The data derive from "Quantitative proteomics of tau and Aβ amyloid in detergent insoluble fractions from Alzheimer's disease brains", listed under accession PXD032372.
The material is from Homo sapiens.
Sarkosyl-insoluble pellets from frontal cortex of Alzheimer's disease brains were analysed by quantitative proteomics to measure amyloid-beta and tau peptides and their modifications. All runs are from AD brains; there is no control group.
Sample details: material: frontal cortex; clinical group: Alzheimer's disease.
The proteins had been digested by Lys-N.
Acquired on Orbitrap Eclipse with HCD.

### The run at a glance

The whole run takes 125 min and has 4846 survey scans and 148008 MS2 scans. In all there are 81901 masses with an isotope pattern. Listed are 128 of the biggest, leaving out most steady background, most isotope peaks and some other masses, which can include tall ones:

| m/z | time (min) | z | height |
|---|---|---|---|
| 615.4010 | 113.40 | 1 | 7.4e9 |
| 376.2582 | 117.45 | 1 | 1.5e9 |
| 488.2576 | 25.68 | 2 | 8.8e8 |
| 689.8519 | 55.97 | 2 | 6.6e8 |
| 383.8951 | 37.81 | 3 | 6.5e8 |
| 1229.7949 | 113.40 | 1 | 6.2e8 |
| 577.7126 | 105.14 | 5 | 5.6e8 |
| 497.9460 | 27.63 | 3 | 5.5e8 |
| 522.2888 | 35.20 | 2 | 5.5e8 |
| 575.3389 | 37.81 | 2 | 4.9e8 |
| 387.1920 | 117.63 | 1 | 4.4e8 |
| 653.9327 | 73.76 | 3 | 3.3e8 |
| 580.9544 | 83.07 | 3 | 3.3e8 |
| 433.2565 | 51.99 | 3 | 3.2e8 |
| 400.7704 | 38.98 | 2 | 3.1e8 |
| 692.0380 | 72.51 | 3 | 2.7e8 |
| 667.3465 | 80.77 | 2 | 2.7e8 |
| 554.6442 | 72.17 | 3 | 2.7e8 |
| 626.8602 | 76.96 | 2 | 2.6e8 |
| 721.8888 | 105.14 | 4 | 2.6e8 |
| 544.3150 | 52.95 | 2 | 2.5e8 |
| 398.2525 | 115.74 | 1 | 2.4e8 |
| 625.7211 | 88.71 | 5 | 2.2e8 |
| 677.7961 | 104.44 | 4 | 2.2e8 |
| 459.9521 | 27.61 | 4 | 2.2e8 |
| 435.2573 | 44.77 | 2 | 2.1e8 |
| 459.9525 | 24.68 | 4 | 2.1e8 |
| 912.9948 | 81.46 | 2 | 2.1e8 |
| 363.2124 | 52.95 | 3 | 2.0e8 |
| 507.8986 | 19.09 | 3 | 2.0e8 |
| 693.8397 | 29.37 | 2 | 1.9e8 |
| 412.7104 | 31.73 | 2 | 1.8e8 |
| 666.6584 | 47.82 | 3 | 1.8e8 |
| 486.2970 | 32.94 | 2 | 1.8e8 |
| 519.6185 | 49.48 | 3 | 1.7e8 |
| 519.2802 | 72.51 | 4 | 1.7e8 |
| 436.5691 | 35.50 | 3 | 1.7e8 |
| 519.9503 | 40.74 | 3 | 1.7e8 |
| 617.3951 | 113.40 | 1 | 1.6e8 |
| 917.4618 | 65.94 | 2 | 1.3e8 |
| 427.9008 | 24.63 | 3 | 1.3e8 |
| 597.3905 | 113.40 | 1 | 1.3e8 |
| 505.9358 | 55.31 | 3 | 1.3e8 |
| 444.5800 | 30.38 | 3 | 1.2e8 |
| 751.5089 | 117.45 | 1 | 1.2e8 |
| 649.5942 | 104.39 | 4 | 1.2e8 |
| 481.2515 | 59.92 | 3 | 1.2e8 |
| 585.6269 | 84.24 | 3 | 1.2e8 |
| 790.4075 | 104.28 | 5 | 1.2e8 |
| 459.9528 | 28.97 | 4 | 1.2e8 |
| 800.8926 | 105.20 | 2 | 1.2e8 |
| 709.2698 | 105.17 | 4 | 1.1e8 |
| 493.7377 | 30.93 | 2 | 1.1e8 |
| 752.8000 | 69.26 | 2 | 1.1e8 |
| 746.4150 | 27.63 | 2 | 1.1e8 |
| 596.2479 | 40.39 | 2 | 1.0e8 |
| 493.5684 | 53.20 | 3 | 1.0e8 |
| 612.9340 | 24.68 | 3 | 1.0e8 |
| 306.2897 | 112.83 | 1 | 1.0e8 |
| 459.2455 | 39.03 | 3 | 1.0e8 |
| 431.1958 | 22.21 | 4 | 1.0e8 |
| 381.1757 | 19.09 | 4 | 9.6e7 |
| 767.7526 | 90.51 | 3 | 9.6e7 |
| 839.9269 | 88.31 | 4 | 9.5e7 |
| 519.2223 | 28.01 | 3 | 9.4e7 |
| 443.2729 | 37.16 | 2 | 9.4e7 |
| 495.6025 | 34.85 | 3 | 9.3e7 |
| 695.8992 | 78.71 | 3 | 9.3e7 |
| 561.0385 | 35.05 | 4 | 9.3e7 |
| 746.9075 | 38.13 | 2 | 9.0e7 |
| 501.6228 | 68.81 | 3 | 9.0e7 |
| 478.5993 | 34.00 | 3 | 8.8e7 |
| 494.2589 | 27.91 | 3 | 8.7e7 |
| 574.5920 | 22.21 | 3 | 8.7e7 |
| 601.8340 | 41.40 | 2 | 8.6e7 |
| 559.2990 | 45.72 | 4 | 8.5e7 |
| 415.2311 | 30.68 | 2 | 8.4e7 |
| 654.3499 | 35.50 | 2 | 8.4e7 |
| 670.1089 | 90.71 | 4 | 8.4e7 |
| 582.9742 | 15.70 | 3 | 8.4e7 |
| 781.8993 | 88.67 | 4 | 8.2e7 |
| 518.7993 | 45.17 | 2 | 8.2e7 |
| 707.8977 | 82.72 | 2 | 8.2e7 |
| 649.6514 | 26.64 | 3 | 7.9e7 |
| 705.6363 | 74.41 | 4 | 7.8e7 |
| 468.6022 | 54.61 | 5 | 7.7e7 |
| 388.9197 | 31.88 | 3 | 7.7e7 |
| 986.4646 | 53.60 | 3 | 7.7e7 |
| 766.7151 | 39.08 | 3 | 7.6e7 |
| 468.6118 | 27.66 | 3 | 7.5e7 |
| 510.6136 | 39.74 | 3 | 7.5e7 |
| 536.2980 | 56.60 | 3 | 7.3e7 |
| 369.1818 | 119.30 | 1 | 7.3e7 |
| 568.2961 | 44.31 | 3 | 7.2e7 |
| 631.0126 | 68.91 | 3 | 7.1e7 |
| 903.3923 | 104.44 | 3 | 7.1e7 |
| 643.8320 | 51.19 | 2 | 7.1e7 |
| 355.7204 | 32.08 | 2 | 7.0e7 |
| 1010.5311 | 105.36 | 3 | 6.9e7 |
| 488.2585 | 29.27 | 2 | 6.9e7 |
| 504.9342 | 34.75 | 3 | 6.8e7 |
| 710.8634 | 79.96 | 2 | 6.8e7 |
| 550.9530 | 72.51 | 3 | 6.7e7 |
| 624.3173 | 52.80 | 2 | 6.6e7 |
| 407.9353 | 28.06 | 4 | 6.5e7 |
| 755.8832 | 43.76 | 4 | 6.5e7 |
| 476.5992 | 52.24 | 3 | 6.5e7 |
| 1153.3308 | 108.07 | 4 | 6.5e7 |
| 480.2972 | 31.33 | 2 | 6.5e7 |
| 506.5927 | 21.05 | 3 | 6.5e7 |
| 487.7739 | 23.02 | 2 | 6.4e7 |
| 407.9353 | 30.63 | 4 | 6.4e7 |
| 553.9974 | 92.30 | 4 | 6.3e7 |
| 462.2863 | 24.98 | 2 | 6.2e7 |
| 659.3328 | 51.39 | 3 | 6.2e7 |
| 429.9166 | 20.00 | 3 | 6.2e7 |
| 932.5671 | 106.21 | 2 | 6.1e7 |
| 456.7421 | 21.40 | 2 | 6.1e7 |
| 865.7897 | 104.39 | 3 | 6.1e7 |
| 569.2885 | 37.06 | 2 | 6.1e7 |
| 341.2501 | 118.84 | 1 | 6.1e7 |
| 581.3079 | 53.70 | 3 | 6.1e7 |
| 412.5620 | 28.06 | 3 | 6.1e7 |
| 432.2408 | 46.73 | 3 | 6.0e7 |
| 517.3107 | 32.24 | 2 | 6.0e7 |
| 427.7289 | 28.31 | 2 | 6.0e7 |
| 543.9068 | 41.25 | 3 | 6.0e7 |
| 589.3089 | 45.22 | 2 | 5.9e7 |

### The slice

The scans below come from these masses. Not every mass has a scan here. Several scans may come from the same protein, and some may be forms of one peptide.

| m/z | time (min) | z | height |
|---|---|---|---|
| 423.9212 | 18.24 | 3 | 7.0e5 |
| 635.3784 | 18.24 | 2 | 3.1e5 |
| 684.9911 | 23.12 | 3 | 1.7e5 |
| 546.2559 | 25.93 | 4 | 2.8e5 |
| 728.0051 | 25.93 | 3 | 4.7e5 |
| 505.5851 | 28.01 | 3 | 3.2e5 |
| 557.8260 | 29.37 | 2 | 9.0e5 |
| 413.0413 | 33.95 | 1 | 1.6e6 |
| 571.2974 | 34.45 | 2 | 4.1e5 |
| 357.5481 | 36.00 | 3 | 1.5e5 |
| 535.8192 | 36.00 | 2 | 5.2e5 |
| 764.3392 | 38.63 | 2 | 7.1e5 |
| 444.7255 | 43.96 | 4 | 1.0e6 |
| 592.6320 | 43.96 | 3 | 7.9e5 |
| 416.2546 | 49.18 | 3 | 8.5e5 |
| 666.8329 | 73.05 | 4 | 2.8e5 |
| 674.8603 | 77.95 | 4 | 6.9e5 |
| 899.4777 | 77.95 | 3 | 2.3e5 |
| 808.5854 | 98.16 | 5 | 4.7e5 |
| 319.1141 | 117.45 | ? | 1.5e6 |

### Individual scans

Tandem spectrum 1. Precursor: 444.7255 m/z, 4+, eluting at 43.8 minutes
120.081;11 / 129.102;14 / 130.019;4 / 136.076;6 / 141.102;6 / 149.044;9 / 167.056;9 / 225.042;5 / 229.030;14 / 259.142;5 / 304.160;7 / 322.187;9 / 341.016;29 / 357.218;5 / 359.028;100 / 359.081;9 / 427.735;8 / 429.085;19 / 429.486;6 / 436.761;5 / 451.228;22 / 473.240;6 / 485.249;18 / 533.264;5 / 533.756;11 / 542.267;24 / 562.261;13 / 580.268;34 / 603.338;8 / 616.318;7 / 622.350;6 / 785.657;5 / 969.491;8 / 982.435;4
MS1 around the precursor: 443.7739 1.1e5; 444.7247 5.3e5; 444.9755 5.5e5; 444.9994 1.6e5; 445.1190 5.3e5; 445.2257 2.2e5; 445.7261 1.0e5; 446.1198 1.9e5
Sequence: KFRNPPGGDNLEERF
P(correct): 90%
Assigned peaks:
120.081: imm(F)
259.142: b2-NH3
322.187: y2
427.735: b8^2
451.228: y3
485.249: b9^2
533.264: b10-H2O^2
533.756: b10-NH3^2
542.267: b10^2
562.261: y4-H2O
580.268: y4
969.491: b9

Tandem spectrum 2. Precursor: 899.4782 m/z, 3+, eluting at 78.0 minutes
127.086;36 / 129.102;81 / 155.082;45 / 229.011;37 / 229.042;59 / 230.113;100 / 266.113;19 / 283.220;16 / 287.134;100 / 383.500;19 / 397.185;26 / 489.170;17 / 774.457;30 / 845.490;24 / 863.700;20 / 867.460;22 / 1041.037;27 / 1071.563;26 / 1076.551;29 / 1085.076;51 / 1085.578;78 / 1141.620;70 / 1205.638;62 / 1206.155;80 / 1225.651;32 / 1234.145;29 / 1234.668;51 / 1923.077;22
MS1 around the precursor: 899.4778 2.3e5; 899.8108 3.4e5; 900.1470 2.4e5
Sequence: KIFDAAKAPIQWEERNVTAIQGPGG
P(correct): 90%
Assigned peaks:
127.086: GP-CO internal
155.082: GP internal
230.113: y3
287.134: y4
774.457: b7
845.490: b8
1041.037: b18-NH3^2
1076.551: b19-NH3^2
1085.076: b19^2
1085.578: b19^2 isotope
1141.620: b20^2
1205.638: b21^2
1225.651: b22-NH3^2
1234.145: b22^2

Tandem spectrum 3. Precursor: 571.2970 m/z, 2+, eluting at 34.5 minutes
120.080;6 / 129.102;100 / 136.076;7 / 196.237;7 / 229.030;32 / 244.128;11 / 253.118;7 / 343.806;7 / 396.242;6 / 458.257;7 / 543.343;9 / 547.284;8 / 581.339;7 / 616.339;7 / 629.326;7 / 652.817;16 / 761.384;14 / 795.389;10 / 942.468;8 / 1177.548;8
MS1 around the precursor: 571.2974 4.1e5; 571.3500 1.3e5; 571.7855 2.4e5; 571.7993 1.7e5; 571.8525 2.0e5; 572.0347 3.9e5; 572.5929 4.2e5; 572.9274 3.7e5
Sequence: KAFEAVDKAY
P(correct): 99%
Assigned peaks:
120.080: imm(F)
136.076: imm(Y)
253.118: y2
547.284: b5
629.326: b6-NH3
761.384: b7
795.389: y7
942.468: y8

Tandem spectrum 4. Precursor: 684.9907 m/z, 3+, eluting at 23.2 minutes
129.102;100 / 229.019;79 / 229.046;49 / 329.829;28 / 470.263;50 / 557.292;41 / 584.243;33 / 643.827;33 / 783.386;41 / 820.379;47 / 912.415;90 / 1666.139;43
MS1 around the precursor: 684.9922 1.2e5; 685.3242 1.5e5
Sequence: KTPSPKEEDEEPESPPEK
P(correct): 90%
Assigned peaks:
129.102: y1-H2O
470.263: y4
557.292: y5
783.386: y7
820.379: y14^2
912.415: y8

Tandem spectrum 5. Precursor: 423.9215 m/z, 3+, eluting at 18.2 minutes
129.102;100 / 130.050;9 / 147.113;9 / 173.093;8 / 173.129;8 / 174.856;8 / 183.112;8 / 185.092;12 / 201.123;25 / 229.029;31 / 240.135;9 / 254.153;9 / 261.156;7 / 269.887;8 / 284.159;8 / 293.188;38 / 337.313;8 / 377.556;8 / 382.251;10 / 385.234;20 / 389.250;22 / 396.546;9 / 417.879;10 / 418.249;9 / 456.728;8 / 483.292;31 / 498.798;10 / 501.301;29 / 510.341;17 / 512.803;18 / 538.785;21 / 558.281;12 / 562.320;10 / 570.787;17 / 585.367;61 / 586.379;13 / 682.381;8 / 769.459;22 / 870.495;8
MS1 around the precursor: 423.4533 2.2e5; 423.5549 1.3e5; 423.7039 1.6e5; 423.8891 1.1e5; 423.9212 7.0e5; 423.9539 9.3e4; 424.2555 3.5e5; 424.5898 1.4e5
Sequence: KATVTPSPVKGKG
P(correct): 90%
Assigned peaks:
173.093: AT internal
173.129: TV-CO internal
183.112: b2-NH3
185.092: PS internal
201.123: TV internal
261.156: y3
284.159: b3-NH3
293.188: y6^2
382.251: b4-H2O
385.234: y8^2
389.250: y4
418.249: precursor-NH3^3
483.292: b5-H2O
501.301: b5
510.341: PVKGK internal
562.320: y12-H2O^2
585.367: y6
769.459: y8
870.495: y9

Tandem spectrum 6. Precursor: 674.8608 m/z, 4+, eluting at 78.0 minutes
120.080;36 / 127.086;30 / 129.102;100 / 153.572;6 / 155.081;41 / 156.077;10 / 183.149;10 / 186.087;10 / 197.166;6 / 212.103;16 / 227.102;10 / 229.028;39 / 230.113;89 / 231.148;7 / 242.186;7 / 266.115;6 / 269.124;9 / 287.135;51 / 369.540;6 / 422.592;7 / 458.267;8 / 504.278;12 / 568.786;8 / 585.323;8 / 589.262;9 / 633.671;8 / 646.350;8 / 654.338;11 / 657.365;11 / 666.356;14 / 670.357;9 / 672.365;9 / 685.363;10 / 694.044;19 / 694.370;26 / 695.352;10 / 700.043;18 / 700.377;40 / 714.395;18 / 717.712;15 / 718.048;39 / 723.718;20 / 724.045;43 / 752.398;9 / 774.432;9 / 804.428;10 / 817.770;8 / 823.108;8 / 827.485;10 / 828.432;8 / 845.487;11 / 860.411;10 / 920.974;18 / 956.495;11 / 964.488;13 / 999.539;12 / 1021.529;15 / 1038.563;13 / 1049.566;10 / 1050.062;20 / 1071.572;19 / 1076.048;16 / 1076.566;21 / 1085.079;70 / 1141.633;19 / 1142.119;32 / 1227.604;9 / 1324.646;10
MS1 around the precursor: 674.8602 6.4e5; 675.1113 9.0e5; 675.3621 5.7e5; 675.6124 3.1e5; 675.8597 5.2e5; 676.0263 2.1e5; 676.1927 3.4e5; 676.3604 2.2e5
The same neutral mass as scan 2, at another charge and at about the same time. Shared peaks include that scan's b8, b19^2, y3 and y4.
Sequence: KIFDAAKAPIQWEERNVTAIQGPGG
P(correct): 90%
Assigned peaks:
120.080: imm(F)
212.103: y3-H2O
230.113: y3
242.186: b2
269.124: y4-H2O
287.135: y4
504.278: b4
646.350: b6
666.356: b17^3
670.357: precursor-H2O^4
700.043: b18^3
700.377: b18^3 isotope
723.718: b19^3
823.108: b22^3
827.485: b8-H2O
845.487: b8
1049.566: b18^2
1050.062: b18^2 isotope
1076.566: b19-NH3^2
1085.079: b19^2

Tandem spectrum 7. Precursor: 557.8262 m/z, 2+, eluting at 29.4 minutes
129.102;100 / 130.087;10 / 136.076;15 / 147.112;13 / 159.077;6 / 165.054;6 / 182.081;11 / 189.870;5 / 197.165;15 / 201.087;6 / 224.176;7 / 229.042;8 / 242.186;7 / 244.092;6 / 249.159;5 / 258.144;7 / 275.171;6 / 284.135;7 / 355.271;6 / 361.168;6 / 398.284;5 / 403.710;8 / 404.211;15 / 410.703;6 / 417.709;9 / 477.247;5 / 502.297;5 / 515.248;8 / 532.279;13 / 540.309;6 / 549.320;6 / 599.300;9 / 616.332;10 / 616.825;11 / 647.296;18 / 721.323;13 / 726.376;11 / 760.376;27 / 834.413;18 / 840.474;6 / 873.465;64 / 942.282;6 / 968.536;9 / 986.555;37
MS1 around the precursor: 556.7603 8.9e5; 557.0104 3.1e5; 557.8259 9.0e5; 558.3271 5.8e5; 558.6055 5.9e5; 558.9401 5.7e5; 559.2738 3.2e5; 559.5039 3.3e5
Sequence: KLLLDQEQK
P(correct): 99%
Assigned peaks:
129.102: y1-H2O
130.087: y1-NH3
147.112: y1
224.176: b2-H2O
242.186: b2
244.092: DQ internal
258.144: y2-NH3
275.171: y2
355.271: b3
404.211: y3
515.248: y4-NH3
532.279: y4
549.320: precursor-NH3^2
647.296: y5
760.376: y6
840.474: b7
873.465: y7
968.536: b8
986.555: y8

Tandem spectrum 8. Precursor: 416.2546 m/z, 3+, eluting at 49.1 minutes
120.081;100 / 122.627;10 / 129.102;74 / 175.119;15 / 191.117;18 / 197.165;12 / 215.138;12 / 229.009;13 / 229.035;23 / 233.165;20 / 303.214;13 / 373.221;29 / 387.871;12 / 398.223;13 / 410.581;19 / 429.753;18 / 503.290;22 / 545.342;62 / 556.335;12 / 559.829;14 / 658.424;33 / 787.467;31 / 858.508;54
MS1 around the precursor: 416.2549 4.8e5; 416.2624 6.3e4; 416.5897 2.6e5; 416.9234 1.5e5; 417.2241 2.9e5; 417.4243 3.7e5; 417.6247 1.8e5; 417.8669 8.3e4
Sequence: KLFAELEIKR
P(correct): 99%
Assigned peaks:
120.081: imm(F)
175.119: y1
303.214: y2
410.581: precursor-NH3^3
429.753: y7^2
503.290: y8^2
545.342: y4
559.829: y9^2
658.424: y5
787.467: y6
858.508: y7

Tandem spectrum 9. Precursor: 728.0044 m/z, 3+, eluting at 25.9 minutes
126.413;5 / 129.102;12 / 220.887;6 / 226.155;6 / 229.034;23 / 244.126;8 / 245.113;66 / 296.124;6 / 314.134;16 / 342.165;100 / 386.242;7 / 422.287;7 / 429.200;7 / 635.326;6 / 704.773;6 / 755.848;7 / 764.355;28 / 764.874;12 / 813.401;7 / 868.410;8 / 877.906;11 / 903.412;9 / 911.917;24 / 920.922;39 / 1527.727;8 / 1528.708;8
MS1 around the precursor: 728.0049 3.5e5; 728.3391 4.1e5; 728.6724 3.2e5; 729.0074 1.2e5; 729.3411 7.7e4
Sequence: KEKTPSPKEEDEEPESPPE
P(correct): 90%
Assigned peaks:
226.155: PK internal
245.113: y2
296.124: PES-H2O internal
314.134: PES internal
342.165: y3
386.242: b3
429.200: y4
635.326: b11^2
755.848: b13-NH3^2
764.355: b13^2
868.410: b15-H2O^2
911.917: b16-H2O^2
920.922: b16^2
1527.727: b13

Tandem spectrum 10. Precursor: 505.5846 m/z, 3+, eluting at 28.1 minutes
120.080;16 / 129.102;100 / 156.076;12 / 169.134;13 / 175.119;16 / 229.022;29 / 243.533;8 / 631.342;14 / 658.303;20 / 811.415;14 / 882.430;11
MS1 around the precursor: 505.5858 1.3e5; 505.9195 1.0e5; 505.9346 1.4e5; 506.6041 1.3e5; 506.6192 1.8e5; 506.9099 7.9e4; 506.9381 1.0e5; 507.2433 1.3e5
Sequence: KAVDEDPENQTLR
P(correct): 90%
Assigned peaks:
175.119: y1
631.342: y5
658.303: b6

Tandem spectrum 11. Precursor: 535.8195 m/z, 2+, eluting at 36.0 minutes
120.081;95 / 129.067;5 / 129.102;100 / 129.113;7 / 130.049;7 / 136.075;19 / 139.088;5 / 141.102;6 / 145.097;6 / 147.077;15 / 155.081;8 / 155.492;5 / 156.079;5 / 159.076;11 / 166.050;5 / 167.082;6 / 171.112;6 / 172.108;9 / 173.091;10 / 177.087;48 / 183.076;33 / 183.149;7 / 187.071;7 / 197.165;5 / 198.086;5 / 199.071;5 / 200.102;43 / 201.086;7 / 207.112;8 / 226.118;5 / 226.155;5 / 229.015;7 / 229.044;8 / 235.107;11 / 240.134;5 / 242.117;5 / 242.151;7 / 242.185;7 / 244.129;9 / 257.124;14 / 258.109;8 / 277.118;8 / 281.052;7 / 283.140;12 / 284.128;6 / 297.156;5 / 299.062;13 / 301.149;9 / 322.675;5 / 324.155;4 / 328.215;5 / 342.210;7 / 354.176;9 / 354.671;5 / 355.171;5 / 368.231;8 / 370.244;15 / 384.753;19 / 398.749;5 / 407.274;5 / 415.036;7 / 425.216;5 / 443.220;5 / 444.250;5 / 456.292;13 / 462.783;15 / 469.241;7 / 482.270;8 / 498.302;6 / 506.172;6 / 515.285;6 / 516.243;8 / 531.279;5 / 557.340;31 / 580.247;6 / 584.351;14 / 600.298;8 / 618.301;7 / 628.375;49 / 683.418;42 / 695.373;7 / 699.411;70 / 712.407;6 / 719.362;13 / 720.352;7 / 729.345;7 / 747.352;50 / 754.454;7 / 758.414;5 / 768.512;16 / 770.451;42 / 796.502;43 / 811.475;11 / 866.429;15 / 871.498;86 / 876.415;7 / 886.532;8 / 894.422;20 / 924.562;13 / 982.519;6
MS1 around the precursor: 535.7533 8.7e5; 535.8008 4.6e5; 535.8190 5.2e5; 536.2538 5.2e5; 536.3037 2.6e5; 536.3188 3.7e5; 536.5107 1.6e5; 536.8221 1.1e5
Sequence: KRALDVIQAG
P(correct): 85%
Assigned peaks:
129.067: y2-H2O
129.113: imm(R)
147.077: y2
257.124: y3-H2O
258.109: y3-NH3
342.210: b6^2
398.749: b7^2
462.783: b8^2
498.302: b9^2
584.351: b5
683.418: b6
768.512: a7
796.502: b7
924.562: b8

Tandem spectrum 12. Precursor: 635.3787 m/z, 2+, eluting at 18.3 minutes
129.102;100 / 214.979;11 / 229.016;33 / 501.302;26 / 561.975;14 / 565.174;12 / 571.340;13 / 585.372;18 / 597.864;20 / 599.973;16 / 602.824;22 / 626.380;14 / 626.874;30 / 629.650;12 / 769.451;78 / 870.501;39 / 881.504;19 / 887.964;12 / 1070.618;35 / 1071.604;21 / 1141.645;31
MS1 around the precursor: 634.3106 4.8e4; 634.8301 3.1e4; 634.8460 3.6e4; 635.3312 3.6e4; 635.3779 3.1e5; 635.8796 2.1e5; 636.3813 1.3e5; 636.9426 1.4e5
The same neutral mass as scan 5, at another charge and at about the same time. Shared peaks include scan 5's b5, y6, y8 and y9.
Sequence: KATVTPSPVKGKG
P(correct): 99%
Assigned peaks:
501.302: b5
571.340: y12^2
585.372: y6
597.864: b12^2
626.380: precursor-H2O^2
626.874: precursor-NH3^2
769.451: y8
870.501: y9
881.504: b9
1070.618: y11
1141.645: y12

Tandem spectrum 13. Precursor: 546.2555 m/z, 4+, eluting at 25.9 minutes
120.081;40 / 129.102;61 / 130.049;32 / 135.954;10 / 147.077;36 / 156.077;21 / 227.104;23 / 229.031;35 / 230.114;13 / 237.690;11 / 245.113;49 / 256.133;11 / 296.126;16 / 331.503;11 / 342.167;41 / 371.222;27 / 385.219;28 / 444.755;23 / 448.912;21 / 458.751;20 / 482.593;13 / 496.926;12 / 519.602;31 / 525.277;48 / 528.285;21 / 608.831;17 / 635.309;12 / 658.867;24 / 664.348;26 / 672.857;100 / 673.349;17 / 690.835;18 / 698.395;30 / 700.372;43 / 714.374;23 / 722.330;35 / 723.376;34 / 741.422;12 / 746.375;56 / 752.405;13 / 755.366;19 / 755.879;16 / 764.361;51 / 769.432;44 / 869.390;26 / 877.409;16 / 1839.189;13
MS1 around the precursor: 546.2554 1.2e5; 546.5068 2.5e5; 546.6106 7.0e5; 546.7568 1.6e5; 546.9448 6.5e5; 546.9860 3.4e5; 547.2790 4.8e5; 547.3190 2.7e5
The same neutral mass as scan 9, in a different charge state and at about the same time. Recurring here: scan 9's b13^2, y2 and y3.
Sequence: KEKTPSPKEEDEEPESPPE
P(correct): 90%
Assigned peaks:
130.049: y1-H2O
227.104: y2-H2O
245.113: y2
342.167: y3
690.835: b12-H2O^2
764.361: b13^2
877.409: b15^2
Probable second peptide in the scan: KARGDLGAFSRGQM(ox)Q [z=3] - y1 147.077, b5 528.285, b7 698.395, b8 769.432, y7 869.390

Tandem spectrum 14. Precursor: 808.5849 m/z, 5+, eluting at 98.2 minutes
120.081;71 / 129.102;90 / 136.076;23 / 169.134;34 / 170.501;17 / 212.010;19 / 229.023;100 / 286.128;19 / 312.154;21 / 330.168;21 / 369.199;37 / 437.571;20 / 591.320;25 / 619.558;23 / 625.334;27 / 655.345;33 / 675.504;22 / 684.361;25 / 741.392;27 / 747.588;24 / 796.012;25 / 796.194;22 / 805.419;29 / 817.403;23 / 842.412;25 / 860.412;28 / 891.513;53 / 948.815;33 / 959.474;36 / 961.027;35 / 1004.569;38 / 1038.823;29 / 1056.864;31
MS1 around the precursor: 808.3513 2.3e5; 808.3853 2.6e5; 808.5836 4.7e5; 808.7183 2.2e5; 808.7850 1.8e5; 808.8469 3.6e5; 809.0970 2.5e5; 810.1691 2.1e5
Sequence: no peptide assigned

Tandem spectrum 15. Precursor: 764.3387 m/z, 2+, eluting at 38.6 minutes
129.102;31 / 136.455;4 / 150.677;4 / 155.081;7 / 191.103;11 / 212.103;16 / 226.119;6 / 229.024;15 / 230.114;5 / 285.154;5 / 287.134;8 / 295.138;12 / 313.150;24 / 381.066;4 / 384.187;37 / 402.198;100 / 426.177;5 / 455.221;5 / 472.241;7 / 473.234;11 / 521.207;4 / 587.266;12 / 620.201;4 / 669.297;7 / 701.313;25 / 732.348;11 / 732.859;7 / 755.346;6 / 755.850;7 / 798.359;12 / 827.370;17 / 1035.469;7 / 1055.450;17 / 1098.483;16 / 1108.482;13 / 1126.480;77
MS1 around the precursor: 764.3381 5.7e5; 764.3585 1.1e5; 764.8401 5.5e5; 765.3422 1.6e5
Sequence: KDEVDGGPPC(cam)APGGTA
P(correct): 90%
Assigned peaks:
155.081: GP internal
191.103: y2
212.103: GGP internal
226.119: b2-H2O
230.114: y3-H2O
287.134: y4-H2O
313.150: PGGT internal
384.187: y5-H2O
402.198: y5
426.177: PPC(cam)A internal
472.241: b4
473.234: y6
587.266: b5
669.297: b14^2
701.313: b7
798.359: b8
827.370: y9
1055.450: b10
1098.483: a11
1108.482: b11-H2O
1126.480: b11

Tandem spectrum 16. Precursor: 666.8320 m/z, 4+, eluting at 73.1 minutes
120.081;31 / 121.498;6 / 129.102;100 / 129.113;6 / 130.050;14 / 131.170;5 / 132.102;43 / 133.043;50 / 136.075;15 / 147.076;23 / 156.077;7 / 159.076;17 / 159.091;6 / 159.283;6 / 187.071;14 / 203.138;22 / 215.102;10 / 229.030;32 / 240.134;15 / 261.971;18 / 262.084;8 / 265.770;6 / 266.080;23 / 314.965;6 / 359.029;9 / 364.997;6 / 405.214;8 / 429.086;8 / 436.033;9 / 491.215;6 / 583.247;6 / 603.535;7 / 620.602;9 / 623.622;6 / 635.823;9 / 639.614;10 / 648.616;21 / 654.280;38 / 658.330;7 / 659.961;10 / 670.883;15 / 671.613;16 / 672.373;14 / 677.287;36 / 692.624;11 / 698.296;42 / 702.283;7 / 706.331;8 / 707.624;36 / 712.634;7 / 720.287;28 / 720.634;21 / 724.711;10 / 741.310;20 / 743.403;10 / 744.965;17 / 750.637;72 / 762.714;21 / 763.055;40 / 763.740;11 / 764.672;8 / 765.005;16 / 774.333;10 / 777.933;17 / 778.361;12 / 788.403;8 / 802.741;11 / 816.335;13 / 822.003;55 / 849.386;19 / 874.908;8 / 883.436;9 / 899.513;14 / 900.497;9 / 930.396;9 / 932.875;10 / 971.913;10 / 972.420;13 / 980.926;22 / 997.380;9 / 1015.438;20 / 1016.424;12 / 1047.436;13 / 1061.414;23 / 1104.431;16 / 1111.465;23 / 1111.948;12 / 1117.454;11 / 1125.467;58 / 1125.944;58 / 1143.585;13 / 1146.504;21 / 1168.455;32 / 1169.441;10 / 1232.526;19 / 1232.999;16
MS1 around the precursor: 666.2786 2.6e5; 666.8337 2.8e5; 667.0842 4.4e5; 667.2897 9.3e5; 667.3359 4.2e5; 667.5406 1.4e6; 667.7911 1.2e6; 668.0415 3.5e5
Sequence: KEFPGLAGVKIAEVDC(cam)TAERNIC(cam)S
P(correct): 90%
Assigned peaks:
120.081: imm(F)
129.113: imm(R)
133.043: imm(C(cam))
240.134: b2-H2O
266.080: y2
405.214: b3
654.280: y11-NH3^2
670.883: b13^2
672.373: b6
724.711: b20^3
743.403: b7
762.714: b21^3
763.055: b21^3 isotope
777.933: b15^2
778.361: y6
849.386: y7
874.908: y15-NH3^2
899.513: b9
1143.585: b21^2

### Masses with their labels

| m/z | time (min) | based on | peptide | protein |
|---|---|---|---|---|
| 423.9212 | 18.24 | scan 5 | KATVTPSPVKGKG | NUCKS1 |
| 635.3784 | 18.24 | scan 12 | KATVTPSPVKGKG | NUCKS1 |
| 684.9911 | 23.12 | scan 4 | KTPSPKEEDEEPESPPEK | NUCKS1 |
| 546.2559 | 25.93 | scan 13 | KEKTPSPKEEDEEPESPPE | NUCKS1 |
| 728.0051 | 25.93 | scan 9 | KEKTPSPKEEDEEPESPPE | NUCKS1 |
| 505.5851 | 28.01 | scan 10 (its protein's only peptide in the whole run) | KAVDEDPENQTLR | KIFAP3 (rests on one peptide) |
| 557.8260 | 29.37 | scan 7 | KLLLDQEQK | DNAJC8 |
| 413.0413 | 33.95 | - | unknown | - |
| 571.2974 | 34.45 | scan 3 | KAFEAVDKAY | DNAJC8 |
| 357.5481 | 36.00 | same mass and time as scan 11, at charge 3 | KRALDVIQAG | DNAJC8 |
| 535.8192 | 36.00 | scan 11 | KRALDVIQAG | DNAJC8 |
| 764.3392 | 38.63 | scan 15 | KDEVDGGPPC(cam)APGGTA | TMEM30A |
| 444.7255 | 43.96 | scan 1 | KFRNPPGGDNLEERF | TMEM30A |
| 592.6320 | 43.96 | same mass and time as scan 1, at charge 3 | KFRNPPGGDNLEERF | TMEM30A |
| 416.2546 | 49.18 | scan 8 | KLFAELEIKR | DNAJC8 |
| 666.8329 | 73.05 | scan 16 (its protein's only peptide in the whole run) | KEFPGLAGVKIAEVDC(cam)TAERNIC(cam)S | TXNDC5 (rests on one peptide) |
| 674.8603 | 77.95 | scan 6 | KIFDAAKAPIQWEERNVTAIQGPGG | IDH3A |
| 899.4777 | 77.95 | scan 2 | KIFDAAKAPIQWEERNVTAIQGPGG | IDH3A |
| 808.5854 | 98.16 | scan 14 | unknown | - |
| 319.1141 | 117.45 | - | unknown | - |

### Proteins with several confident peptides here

- Scans 1 and 15: 2 peptides of Cell cycle control protein 50A (TMEM30A, Q9NV96). These scans cover residues 8-23 and 213-227 of its 361 residues.
- Scans 3, 7, 8 and 11: 4 peptides of DnaJ homolog subfamily C member 8 (DNAJC8, O75937). These scans cover residues 98-126 and 168-177 of its 253 residues.
- Scans 4, 5, 9, 12 and 13: 3 peptides of Nuclear ubiquitous casein and cyclin-dependent kinase substrate 1 (NUCKS1, Q9H1E3). These scans cover residues 175-187 and 199-218 of its 243 residues.